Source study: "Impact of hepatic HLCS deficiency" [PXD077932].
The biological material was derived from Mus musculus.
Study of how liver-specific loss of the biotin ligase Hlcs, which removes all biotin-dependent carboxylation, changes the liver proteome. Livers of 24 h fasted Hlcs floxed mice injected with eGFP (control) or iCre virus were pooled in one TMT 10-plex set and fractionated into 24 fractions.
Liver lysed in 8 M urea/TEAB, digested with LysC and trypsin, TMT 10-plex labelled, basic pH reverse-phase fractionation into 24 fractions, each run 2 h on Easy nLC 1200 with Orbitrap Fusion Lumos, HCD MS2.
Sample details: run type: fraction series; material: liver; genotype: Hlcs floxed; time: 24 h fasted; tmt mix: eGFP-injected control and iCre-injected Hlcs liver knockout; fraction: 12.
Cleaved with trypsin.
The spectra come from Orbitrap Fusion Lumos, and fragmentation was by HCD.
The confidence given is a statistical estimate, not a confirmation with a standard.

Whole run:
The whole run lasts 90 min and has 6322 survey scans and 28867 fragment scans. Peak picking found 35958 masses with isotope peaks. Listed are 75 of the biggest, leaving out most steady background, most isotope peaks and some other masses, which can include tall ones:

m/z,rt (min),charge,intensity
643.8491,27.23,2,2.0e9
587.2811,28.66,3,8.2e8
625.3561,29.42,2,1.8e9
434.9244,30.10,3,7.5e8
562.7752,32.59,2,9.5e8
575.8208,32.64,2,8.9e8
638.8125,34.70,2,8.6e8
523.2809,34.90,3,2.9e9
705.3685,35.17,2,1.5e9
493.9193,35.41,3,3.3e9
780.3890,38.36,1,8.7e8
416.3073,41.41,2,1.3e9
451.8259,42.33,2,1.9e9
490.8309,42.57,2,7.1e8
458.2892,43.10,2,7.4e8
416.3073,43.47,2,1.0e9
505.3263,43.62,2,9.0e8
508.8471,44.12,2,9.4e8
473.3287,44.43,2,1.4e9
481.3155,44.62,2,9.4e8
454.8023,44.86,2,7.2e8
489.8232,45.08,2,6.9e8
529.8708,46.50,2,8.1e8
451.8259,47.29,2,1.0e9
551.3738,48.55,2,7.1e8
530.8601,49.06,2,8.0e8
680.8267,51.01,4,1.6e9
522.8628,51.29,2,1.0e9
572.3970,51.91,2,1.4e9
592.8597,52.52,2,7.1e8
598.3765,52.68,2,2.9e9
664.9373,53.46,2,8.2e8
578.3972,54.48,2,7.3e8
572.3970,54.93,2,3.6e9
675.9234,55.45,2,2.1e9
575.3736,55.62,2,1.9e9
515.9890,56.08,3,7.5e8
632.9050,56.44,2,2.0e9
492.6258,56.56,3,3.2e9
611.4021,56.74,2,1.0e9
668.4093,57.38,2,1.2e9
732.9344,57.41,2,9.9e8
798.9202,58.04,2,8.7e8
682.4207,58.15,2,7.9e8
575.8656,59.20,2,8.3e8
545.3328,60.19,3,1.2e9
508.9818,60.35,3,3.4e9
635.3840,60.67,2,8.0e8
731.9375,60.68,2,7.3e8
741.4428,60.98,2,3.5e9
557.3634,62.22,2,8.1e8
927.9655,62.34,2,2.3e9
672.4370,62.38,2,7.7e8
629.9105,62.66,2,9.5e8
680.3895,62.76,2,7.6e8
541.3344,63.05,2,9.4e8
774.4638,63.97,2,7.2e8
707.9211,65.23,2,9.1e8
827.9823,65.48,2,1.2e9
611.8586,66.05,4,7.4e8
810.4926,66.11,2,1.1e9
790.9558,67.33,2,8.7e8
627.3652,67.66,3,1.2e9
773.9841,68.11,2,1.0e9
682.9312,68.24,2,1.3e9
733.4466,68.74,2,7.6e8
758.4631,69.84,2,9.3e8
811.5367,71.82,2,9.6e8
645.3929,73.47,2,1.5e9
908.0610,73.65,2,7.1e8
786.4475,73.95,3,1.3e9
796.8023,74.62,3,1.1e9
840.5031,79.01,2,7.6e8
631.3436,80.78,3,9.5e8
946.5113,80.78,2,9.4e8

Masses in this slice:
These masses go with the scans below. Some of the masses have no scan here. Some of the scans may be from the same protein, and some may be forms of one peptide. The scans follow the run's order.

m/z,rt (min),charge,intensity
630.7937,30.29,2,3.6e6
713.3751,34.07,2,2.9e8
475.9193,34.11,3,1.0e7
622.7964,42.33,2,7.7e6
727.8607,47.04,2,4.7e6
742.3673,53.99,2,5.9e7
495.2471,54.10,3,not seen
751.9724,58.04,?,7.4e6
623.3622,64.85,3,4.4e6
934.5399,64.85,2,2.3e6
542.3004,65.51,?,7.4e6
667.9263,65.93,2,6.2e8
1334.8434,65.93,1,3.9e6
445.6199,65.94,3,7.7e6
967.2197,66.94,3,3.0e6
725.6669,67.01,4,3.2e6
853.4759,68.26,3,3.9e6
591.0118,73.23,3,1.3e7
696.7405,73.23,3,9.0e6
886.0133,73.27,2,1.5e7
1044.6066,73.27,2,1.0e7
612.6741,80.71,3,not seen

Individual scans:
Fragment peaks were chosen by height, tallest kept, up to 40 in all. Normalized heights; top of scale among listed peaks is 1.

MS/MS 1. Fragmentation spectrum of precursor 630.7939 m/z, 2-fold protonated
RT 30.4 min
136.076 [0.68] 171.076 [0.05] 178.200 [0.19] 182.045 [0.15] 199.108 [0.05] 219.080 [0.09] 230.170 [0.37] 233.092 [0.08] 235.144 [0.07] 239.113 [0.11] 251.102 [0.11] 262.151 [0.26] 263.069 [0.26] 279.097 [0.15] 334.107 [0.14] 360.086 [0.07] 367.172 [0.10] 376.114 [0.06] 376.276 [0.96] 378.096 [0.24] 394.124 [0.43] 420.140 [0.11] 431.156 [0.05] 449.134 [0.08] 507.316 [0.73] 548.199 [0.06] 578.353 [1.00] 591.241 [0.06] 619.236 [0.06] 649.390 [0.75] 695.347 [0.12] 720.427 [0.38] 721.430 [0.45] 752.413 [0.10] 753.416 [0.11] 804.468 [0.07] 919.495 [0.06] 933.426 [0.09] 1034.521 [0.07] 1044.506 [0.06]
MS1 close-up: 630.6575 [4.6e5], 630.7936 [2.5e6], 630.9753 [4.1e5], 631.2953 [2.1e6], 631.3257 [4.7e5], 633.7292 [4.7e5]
Peak labels:
* 578.35 = y3
* 376.28 = y1
* 649.39 = y4
* 507.32 = y2
* 136.08 = imm. Y
* 394.12 = b3
* 720.43 = y5
* 230.17 = intact tag
* 263.07 = int(DM[Oxidation])
* 378.10 = int(DDM[Oxidation])
* 279.10 = b2
* 334.11 = int(DM[Oxidation]A)
* 251.10 = a2
* 219.08 = int(M[Oxidation]A)
* 449.13 = int(DDM[Oxidation]A)
* 548.20 = b5-CH4SO
* 619.24 = b6-CH4SO
* 376.11 = b3-H2O
Proposed sequence: YDDM[Oxidation]AAAMK[TMT6plex]
Certainty: 99%

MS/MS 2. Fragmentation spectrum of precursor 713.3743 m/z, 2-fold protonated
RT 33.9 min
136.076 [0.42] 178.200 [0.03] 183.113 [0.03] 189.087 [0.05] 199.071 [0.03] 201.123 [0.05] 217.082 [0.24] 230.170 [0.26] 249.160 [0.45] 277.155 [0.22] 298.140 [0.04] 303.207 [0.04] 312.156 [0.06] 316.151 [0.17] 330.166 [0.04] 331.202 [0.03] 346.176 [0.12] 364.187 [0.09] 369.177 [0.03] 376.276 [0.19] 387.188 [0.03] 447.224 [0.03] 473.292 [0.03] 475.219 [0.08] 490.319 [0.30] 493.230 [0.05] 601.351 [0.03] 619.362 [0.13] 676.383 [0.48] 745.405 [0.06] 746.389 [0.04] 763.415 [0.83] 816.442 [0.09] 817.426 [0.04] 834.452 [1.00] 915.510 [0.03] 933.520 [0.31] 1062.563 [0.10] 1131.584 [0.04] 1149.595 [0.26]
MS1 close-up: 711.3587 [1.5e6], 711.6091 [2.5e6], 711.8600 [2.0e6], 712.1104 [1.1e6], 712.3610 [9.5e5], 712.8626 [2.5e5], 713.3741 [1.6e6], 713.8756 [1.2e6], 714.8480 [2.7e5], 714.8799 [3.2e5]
Peak labels:
* 834.45 = y6
* 763.42 = y5
* 676.38 = y4
* 249.16 = a2
* 136.08 = imm. Y
* 933.52 = y7
* 490.32 = y2
* 230.17 = intact tag
* 1149.60 = y9
* 217.08 = int(SE)
* 277.16 = b2
* 376.28 = y1
* 316.15 = int(SEV)
* 619.36 = y3
* 346.18 = b3-H2O
* 1062.56 = y8
* 364.19 = b3
* 816.44 = y6-H2O
* 475.22 = b4-H2O
* 312.16 = int(LSE-H2O)
* 745.41 = y5-H2O
* 201.12 = int(LS)
* 493.23 = b4
* 189.09 = int(SE-CO)
* 330.17 = int(LSE)
* 298.14 = int(SEV-H2O)
* 817.43 = y6-NH3
* 1131.58 = y9-H2O
* 746.39 = y5-NH3
* 387.19 = int(SEVA)
* 183.11 = int(LS-H2O)
* 473.29 = y2-NH3
* 601.35 = y3-H2O
* 915.51 = y7-H2O
* 199.07 = int(SE-H2O)
Proposed sequence: YLSEVASGENK[TMT6plex]
Certainty: 99%

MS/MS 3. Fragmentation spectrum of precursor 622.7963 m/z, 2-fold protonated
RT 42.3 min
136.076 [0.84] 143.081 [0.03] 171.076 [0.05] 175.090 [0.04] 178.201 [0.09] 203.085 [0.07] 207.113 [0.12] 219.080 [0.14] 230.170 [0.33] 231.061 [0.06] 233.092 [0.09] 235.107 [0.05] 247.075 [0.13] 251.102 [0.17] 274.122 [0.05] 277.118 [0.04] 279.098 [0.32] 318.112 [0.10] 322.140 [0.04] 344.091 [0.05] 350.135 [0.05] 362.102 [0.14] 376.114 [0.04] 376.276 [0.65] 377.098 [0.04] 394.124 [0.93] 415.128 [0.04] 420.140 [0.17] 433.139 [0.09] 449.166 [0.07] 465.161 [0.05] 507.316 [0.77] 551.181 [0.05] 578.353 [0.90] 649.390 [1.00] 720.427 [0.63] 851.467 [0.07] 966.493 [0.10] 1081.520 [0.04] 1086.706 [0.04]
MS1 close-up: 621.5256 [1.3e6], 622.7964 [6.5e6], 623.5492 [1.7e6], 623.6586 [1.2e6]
Relative to scan 1, the neutral mass is about 16.00 Da lighter. Recurring here: scan 1's b2, b3, y1, y2, y3, y4 and y5.
Peak labels:
* 649.39 = y4
* 394.12 = b3
* 578.35 = y3
* 136.08 = imm. Y
* 507.32 = y2
* 376.28 = y1
* 720.43 = y5
* 230.17 = intact tag
* 279.10 = b2
* 251.10 = a2
* 219.08 = int(DM-CO)
* 362.10 = int(DDM)
* 247.08 = int(DM)
* 318.11 = int(DMA)
* 966.49 = y7
* 433.14 = int(DDMA)
* 851.47 = y6
* 203.09 = int(MA)
* 231.06 = int(DD)
* 274.12 = int(MAA)
* 175.09 = int(MA-CO)
* 1081.52 = y8
* 376.11 = b3-H2O
* 143.08 = int(AA)
Proposed sequence: YDDMAAAMK[TMT6plex]
Certainty: 99%

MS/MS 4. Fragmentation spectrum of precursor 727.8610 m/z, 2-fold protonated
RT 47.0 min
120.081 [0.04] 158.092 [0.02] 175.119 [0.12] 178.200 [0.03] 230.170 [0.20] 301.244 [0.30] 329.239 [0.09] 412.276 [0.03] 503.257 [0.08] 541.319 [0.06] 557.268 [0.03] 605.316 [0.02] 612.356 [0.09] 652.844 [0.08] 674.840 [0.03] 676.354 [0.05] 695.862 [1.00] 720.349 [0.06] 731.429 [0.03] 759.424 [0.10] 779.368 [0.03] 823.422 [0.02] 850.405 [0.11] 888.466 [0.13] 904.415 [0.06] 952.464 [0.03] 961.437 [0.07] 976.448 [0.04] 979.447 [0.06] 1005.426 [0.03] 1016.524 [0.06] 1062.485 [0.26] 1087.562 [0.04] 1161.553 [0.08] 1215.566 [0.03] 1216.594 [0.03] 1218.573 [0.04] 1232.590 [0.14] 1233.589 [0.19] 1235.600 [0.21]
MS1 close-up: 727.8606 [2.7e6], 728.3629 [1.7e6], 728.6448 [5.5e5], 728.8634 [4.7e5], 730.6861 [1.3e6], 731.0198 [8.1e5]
Peak labels:
* 695.86 = prec-CH4SO^2
* 301.24 = a1
* 1062.49 = y9-CH4SO
* 230.17 = intact tag
* 888.47 = b6-CH4SO
* 175.12 = y1
* 850.41 = y7
* 759.42 = b5-CH4SO
* 612.36 = b4-CH4SO
* 329.24 = b1
* 503.26 = y4
* 961.44 = y8-H2O
* 1016.52 = b7-CH4SO
* 541.32 = b3-CH4SO
* 979.45 = y8
* 676.35 = b4
* 1087.56 = b8-CH4SO
* 120.08 = imm. F
* 412.28 = b2-CH4SO
* 952.46 = b6
* 779.37 = y6
* 158.09 = y1-NH3
* 823.42 = b5
* 605.32 = b3
Proposed sequence: [TMT6plex]-VM[Oxidation]EAFEQAER
Certainty: 99%

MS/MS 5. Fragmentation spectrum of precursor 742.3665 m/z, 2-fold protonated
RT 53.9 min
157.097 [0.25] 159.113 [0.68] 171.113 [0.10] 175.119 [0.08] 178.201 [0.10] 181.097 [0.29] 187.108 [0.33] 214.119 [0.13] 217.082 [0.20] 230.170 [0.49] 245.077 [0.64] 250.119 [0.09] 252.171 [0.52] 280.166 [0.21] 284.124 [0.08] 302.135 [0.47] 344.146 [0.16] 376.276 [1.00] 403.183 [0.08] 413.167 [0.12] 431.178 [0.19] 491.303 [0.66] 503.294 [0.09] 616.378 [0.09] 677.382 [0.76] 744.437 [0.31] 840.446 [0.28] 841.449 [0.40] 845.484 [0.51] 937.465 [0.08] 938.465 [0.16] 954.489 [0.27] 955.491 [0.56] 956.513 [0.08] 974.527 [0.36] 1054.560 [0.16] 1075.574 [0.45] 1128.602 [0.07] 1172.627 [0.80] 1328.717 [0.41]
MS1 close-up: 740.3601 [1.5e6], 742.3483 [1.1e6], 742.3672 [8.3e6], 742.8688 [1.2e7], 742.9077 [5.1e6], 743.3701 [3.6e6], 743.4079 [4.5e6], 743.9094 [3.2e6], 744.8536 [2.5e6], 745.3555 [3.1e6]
Peak labels:
* 376.28 = y1
* 677.38 = y3
* 159.11 = a2
* 491.30 = y2
* 230.17 = intact tag
* 302.14 = b3
* 187.11 = b2
* 840.45 = y4
* 954.49 = y5
* 431.18 = b4
* 344.15 = int(VDE)
* 413.17 = b4-H2O
* 937.47 = y5-NH3
* 403.18 = a4
* 284.12 = b3-H2O
Proposed sequence: SVDEVNYWDK[TMT6plex]
Certainty: 99%

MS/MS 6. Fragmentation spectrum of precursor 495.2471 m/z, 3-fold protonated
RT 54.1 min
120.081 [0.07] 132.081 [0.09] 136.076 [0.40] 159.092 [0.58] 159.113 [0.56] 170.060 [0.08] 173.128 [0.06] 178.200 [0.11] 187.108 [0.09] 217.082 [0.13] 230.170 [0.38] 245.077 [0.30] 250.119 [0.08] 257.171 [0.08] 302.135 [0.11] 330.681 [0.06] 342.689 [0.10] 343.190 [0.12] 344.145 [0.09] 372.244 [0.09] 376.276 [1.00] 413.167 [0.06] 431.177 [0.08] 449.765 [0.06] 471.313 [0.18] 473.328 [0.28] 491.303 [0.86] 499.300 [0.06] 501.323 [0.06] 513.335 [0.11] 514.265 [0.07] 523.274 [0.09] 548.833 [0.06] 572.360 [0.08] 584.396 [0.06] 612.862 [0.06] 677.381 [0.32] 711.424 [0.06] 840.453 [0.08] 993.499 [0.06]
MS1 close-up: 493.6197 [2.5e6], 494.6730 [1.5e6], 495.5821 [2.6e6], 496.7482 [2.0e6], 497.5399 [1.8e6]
The same neutral mass as scan 5, in a different charge state and at about the same time. The peaks in common include scan 5's b2, b3, b4, y1, y2, y3 and y4.
Peak labels:
* 376.28 = y1
* 491.30 = y2
* 159.09 = imm. W
* 159.11 = a2
* 136.08 = imm. Y
* 230.17 = intact tag
* 677.38 = y3
* 245.08 = int(DE)
* 217.08 = int(DE-CO)
* 302.14 = b3
* 187.11 = b2
* 344.15 = int(VDE)
* 431.18 = b4
* 840.45 = y4
* 413.17 = b4-H2O
* 330.68 = y3-NH3^2
Proposed sequence: SVDEVNYWDK[TMT6plex]
Certainty: 99%

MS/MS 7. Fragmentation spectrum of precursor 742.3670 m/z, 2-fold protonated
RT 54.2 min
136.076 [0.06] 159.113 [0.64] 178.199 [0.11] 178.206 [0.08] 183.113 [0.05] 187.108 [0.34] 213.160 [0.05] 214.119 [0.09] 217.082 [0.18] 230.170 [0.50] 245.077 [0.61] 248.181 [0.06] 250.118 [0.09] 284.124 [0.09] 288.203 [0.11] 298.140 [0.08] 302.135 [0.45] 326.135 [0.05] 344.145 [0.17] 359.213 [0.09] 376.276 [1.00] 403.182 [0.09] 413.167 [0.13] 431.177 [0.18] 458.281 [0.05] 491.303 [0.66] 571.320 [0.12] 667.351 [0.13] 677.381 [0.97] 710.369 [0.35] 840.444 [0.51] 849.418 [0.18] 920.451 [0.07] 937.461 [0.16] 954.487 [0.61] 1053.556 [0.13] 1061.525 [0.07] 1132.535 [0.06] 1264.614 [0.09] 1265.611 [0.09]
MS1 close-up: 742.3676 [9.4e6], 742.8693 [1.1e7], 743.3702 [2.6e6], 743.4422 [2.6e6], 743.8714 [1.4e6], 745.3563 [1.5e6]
The same neutral mass as scan 6, at another charge and at about the same time. Shared peaks include that scan's b2, b3, b4, y1, y2, y3 and y4.
Peak labels:
* 376.28 = y1
* 677.38 = y3
* 491.30 = y2
* 159.11 = a2
* 954.49 = y5
* 245.08 = int(DE)
* 840.44 = y4
* 230.17 = intact tag
* 302.14 = b3
* 187.11 = b2
* 217.08 = int(DE-CO)
* 431.18 = b4
* 344.15 = int(VDE)
* 937.46 = y5-NH3
* 1053.56 = y6
* 413.17 = b4-H2O
* 284.12 = b3-H2O
* 214.12 = int(VN)
* 403.18 = a4
* 136.08 = imm. Y
* 326.14 = int(VDE-H2O)
Proposed sequence: SVDEVNYWDK[TMT6plex]
Certainty: 99%

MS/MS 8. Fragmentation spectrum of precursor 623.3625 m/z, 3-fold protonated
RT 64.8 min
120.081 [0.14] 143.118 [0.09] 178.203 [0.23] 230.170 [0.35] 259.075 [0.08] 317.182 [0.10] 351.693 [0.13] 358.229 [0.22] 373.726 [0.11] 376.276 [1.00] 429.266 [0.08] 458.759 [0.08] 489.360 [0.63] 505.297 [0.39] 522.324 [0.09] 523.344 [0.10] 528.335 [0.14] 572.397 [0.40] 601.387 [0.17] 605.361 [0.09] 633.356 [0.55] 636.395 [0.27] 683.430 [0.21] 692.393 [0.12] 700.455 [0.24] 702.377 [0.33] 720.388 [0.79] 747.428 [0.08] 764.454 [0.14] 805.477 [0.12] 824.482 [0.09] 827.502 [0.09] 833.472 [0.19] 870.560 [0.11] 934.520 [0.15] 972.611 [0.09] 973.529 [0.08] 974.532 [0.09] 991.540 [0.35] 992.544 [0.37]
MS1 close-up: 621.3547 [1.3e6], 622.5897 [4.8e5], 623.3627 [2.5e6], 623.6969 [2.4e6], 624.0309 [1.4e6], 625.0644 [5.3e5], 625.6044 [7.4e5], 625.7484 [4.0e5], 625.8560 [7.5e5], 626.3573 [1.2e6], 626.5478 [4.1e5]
Peak labels:
* 376.28 = y1
* 720.39 = b5
* 489.36 = y2
* 633.36 = b4
* 572.40 = y3-CH4SO
* 505.30 = b3
* 992.54 = b8 iso1
* 991.54 = b8
* 230.17 = intact tag
* 702.38 = b5-H2O
* 636.40 = y3
* 700.46 = y4-CH4SO
* 358.23 = b2
* 833.47 = b6
* 934.52 = b7
* 764.45 = y4
* 120.08 = imm. F
* 805.48 = a6
* 692.39 = a5
* 870.56 = y6-CH4SO
* 974.53 = b8-H2O iso1
* 605.36 = a4
* 973.53 = b8-H2O
* 747.43 = y4-NH3
Proposed sequence: [TMT6plex]-GAFQSLTGLQM[Oxidation]LK[TMT6plex]
Certainty: 99%

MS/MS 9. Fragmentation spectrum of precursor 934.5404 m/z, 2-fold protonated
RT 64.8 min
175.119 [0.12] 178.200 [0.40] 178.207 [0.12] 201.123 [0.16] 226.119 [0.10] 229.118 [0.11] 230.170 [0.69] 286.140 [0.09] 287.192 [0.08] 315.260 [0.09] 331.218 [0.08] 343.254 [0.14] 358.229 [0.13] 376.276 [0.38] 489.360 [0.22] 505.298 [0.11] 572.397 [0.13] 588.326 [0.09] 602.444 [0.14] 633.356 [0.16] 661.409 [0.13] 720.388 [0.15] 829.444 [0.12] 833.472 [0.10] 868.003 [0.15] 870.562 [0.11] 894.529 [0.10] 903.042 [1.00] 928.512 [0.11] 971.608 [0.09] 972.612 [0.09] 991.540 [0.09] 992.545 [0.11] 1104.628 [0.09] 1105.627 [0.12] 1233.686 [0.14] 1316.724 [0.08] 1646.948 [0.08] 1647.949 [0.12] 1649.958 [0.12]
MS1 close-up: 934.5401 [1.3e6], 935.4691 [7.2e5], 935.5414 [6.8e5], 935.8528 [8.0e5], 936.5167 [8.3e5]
Same neutral mass as scan 8, at another charge and at about the same time. Recurring here: that scan's b2, b3, b4, b5, b6, b8, y1 and y2.
Peak labels:
* 230.17 = intact tag
* 376.28 = y1
* 489.36 = y2
* 633.36 = b4
* 720.39 = b5
* 358.23 = b2
* 572.40 = y3-CH4SO
* 1105.63 = b9 iso1
* 505.30 = b3
* 992.55 = b8 iso1
* 870.56 = y6-CH4SO
* 833.47 = b6
* 991.54 = b8
* 1104.63 = b9
* 972.61 = y7-CH4SO iso1
* 971.61 = y7-CH4SO
* 287.19 = b1
Proposed sequence: [TMT6plex]-GAFQSLTGLQM[Oxidation]LK[TMT6plex]
Certainty: 99%

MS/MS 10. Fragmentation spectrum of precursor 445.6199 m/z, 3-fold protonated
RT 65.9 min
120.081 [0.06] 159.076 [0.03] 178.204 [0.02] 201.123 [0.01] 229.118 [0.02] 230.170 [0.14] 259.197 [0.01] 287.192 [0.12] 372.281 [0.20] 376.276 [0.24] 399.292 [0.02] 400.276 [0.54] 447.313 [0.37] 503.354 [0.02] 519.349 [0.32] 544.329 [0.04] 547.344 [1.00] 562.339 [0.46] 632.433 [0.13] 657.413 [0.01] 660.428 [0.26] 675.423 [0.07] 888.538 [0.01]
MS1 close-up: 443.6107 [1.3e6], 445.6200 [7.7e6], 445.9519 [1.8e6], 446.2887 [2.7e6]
Peak labels:
* 547.34 = b3
* 400.28 = b2
* 562.34 = y3
* 447.31 = y2
* 519.35 = a3
* 660.43 = b4
* 376.28 = y1
* 372.28 = a2
* 230.17 = intact tag
* 632.43 = a4
* 287.19 = b1
* 675.42 = y4
* 120.08 = imm. F
* 544.33 = y3-H2O
* 229.12 = int(ID)
* 201.12 = int(ID-CO)
* 259.20 = a1
* 888.54 = b6
* 657.41 = y4-H2O
Proposed sequence: [TMT6plex]-GLFIIDAK[TMT6plex]
Certainty: 99%

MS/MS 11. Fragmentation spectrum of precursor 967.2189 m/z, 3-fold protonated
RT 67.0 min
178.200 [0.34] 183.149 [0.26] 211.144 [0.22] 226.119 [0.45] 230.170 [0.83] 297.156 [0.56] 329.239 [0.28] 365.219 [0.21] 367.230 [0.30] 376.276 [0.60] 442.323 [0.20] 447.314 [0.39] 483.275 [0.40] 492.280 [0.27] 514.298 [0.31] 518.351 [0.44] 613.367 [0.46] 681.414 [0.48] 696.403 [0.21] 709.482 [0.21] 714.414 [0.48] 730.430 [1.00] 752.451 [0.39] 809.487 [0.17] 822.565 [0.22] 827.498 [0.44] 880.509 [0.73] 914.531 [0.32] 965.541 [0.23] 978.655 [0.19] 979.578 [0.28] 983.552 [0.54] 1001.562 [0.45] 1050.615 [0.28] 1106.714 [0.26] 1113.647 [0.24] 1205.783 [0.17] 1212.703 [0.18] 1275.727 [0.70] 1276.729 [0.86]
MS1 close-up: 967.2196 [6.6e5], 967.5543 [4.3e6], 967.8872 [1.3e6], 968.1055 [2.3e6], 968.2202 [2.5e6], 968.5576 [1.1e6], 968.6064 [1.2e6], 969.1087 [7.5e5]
Peak labels:
* 1276.73 = y11 iso1
* 230.17 = intact tag
* 880.51 = y7
* 1275.73 = y11
* 376.28 = y1
* 297.16 = int(PQA)
* 983.55 = b7-H2O
* 681.41 = y4
* 714.41 = b4
* 613.37 = b3
* 226.12 = int(PQ)
* 1001.56 = b7
* 827.50 = b5
* 518.35 = y3
* 447.31 = y2
* 752.45 = y5
* 914.53 = b6
* 514.30 = b2
* 367.23 = b1
* 1050.62 = y9
* 979.58 = y8
* 492.28 = b7-H2O^2
* 183.15 = int(PL-CO)
* 211.14 = int(PL)
* 696.40 = b4-H2O
* 809.49 = b5-H2O
Proposed sequence: [TMT6plex]-HFVTISSPLATQIPQAVGAAYAAK[TMT6plex]
Certainty: 99%
Probable co-eluting peptide: [TMT6plex]-VLGPLIGVQVPQEK[TMT6plex] (2+, m/z 968.11): b2 442.32, b5 709.48, y4 730.43, b6 822.57, b8 978.66, b9 1106.71, y8 1113.65, b10 1205.78

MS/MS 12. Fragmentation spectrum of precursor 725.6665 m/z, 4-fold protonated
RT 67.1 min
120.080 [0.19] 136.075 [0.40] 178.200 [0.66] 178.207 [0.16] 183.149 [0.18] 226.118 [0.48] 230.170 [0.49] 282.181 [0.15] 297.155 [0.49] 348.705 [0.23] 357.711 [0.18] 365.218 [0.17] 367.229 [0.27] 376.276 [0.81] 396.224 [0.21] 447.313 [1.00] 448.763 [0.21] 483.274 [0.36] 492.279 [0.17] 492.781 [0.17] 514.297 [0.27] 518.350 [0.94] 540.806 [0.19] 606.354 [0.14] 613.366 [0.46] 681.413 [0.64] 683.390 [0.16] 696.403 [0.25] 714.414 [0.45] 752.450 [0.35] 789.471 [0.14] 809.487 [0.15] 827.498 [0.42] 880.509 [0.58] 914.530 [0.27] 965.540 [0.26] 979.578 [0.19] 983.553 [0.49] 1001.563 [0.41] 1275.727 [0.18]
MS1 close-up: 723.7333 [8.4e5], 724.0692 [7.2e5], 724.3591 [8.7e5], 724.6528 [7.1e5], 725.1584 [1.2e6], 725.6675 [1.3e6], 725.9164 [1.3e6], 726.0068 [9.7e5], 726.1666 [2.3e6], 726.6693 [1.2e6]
Same neutral mass as scan 11, in a different charge state and at about the same time. Shared peaks include scan 11's y1, y2, y3, y4, y5, y7, y8 and y11.
Peak labels:
* 447.31 = y2
* 518.35 = y3
* 376.28 = y1
* 681.41 = y4
* 880.51 = y7
* 230.17 = intact tag
* 297.16 = int(PQA)
* 983.55 = b7-H2O
* 226.12 = int(PQ)
* 613.37 = b3
* 714.41 = b4
* 827.50 = b5
* 1001.56 = b7
* 136.08 = imm. Y
* 752.45 = y5
* 514.30 = b2
* 367.23 = b1
* 914.53 = b6
* 696.40 = b4-H2O
* 348.71 = b4-H2O^2
* 396.22 = int(PQAV)
* 448.76 = b6-H2O^2
* 120.08 = imm. F
* 979.58 = y8
* 540.81 = b8-H2O^2
* 1275.73 = y11
* 357.71 = b4^2
* 492.78 = b7-H2O^2 iso1
* 492.28 = b7-H2O^2
* 683.39 = b11-H2O^2
* 282.18 = int(PLA)
* 809.49 = b5-H2O
* 606.35 = b9^2
Proposed sequence: [TMT6plex]-HFVTISSPLATQIPQAVGAAYAAK[TMT6plex]
Certainty: 99%

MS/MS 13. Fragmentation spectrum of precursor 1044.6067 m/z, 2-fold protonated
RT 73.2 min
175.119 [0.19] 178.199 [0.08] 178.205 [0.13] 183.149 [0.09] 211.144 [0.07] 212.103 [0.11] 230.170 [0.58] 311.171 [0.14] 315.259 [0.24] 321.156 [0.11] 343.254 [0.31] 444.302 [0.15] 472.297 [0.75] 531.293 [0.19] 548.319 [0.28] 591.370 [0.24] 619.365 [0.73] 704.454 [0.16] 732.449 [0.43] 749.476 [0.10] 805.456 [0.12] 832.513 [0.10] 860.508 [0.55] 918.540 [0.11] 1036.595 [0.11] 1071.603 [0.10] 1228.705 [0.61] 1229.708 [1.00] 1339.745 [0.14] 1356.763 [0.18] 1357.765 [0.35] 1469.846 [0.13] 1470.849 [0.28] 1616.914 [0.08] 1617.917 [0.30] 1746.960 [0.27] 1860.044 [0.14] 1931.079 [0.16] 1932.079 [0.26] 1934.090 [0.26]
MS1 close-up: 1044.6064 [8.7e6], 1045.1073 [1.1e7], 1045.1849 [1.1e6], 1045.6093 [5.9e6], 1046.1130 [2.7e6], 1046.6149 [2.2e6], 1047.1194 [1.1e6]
Peak labels:
* 472.30 = b2
* 619.37 = b3
* 1228.71 = y11
* 230.17 = intact tag
* 860.51 = b5
* 732.45 = b4
* 343.25 = b1
* 548.32 = y4
* 315.26 = a1
* 591.37 = a3
* 531.29 = y4-NH3
* 175.12 = y1
* 1356.76 = y12
* 704.45 = a4
* 444.30 = a2
* 1339.75 = y12-NH3
* 311.17 = int(PNV)
* 1469.85 = y13
* 805.46 = y7
* 321.16 = y2-NH3
* 212.10 = int(PN)
* 918.54 = y8
* 832.51 = a5
* 1071.60 = b7
* 183.15 = int(IP-CO)
* 1616.91 = y14
* 211.14 = int(IP)
Proposed sequence: [TMT6plex]-LEFIQPNVISGIPIYR
Certainty: 99%

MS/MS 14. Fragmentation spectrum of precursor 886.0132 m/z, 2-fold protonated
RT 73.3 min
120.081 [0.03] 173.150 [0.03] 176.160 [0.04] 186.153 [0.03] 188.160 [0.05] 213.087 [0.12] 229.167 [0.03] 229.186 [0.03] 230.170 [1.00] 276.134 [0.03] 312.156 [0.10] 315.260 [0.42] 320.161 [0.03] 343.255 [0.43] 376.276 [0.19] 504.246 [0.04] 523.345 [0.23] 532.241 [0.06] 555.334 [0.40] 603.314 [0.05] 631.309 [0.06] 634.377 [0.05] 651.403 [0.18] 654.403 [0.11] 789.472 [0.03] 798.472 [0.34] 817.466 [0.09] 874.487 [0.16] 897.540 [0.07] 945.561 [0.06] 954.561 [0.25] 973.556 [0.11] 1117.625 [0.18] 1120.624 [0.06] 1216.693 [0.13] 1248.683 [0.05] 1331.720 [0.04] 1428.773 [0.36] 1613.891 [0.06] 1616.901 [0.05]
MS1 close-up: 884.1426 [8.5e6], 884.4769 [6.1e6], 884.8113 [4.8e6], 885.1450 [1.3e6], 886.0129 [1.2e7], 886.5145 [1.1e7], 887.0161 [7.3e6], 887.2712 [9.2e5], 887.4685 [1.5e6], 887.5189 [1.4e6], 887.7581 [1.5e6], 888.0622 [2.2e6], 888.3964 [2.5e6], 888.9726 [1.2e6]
Peak labels:
* 230.17 = intact tag
* 343.26 = b1
* 315.26 = a1
* 555.33 = b3
* 1428.77 = y10
* 798.47 = y4
* 954.56 = y6
* 523.35 = y2
* 376.28 = y1
* 651.40 = y3
* 1117.63 = y7
* 874.49 = b6
* 1216.69 = y8
* 213.09 = int(PD)
* 654.40 = b4
* 973.56 = b7
* 312.16 = int(PDV)
* 817.47 = b5
* 897.54 = y5
* 945.56 = a7
* 631.31 = int(PDVYGV)
* 532.24 = int(PDVYG)
* 1120.62 = b8
* 634.38 = y3-NH3
* 1248.68 = b9
* 1331.72 = y9
* 120.08 = imm. F
* 276.13 = int(FQ)
* 320.16 = int(VYG)
* 789.47 = a5
Proposed sequence: [TMT6plex]-LPDVYGVFQFK[TMT6plex]
Certainty: 99%

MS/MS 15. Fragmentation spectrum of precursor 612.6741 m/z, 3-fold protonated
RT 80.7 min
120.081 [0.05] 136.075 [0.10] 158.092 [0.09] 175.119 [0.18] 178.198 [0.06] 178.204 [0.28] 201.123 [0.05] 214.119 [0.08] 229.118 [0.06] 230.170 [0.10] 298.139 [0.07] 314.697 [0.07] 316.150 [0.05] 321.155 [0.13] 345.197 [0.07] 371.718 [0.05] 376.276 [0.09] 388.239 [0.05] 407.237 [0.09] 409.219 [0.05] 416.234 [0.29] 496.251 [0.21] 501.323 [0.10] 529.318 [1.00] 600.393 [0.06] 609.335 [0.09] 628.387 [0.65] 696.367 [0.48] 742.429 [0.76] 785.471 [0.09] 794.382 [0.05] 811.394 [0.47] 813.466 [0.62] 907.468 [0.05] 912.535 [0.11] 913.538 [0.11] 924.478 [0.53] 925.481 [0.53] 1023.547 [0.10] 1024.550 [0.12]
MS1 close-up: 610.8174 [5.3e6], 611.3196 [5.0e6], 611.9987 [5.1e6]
Peak labels:
* 529.32 = b3
* 742.43 = b5
* 628.39 = b4
* 813.47 = b6
* 925.48 = y8 iso1
* 924.48 = y8
* 696.37 = y6
* 811.39 = y7
* 416.23 = b2
* 496.25 = y4
* 175.12 = y1
* 321.16 = y2-NH3
* 1024.55 = y9 iso1
* 913.54 = b7 iso1
* 912.54 = b7
* 136.08 = imm. Y
* 230.17 = intact tag
* 501.32 = a3
* 1023.55 = y9
* 158.09 = y1-NH3
* 785.47 = a6
* 609.34 = y5
* 214.12 = int(VN)
* 298.14 = int(IDS-H2O)
* 345.20 = b1
* 229.12 = int(ID)
* 600.39 = a4
* 388.24 = a2
* 201.12 = int(SL)
* 409.22 = y3
* 316.15 = int(IDS)
Proposed sequence: [TMT6plex]-DALVNAVIDSLSAYR
Certainty: 99%

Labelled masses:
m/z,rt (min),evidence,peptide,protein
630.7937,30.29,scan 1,YDDM[Oxidation]AAAMK[TMT6plex],Ywhab (or a close relative)
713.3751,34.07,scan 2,YLSEVASGENK[TMT6plex],Ywhab
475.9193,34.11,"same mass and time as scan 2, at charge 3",YLSEVASGENK[TMT6plex],Ywhab
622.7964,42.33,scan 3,YDDMAAAMK[TMT6plex],Ywhab (or a close relative)
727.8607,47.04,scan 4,[TMT6plex]-VM[Oxidation]EAFEQAER,Bckdha
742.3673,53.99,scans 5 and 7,SVDEVNYWDK[TMT6plex],Bckdha
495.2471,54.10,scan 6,SVDEVNYWDK[TMT6plex],Bckdha
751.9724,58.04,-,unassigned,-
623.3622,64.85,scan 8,[TMT6plex]-GAFQSLTGLQM[Oxidation]LK[TMT6plex],Cpn2
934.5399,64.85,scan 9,[TMT6plex]-GAFQSLTGLQM[Oxidation]LK[TMT6plex],Cpn2
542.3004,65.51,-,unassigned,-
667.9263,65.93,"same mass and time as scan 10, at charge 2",[TMT6plex]-GLFIIDAK[TMT6plex],Prdx2
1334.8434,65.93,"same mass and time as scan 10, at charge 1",[TMT6plex]-GLFIIDAK[TMT6plex],Prdx2
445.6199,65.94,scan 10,[TMT6plex]-GLFIIDAK[TMT6plex],Prdx2
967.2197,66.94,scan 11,[TMT6plex]-HFVTISSPLATQIPQAVGAAYAAK[TMT6plex],Bckdha
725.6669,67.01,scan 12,[TMT6plex]-HFVTISSPLATQIPQAVGAAYAAK[TMT6plex],Bckdha
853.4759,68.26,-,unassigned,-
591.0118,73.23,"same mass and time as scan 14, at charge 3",[TMT6plex]-LPDVYGVFQFK[TMT6plex],Ddost
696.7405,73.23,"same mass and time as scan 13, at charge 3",[TMT6plex]-LEFIQPNVISGIPIYR,Bckdha
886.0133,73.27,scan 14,[TMT6plex]-LPDVYGVFQFK[TMT6plex],Ddost
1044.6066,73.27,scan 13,[TMT6plex]-LEFIQPNVISGIPIYR,Bckdha
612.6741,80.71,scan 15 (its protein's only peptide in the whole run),[TMT6plex]-DALVNAVIDSLSAYR,Sec24a (rests on one peptide)

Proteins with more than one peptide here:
- Scans 1, 2 and 3: 2 peptides of 14-3-3 protein beta/alpha (Ywhab, Q9CQV8). These scans cover residues 21-29 and 130-140 of its 246 residues. 1 of the peptides could also come from a close relative.
- Scans 4, 5, 6, 7, 11, 12 and 13: 4 peptides of 2-oxoisovalerate dehydrogenase subunit alpha, mitochondrial (Bckdha, P50136). These scans cover residues 62-77, 198-221, 344-353 and 387-396 of its 442 residues.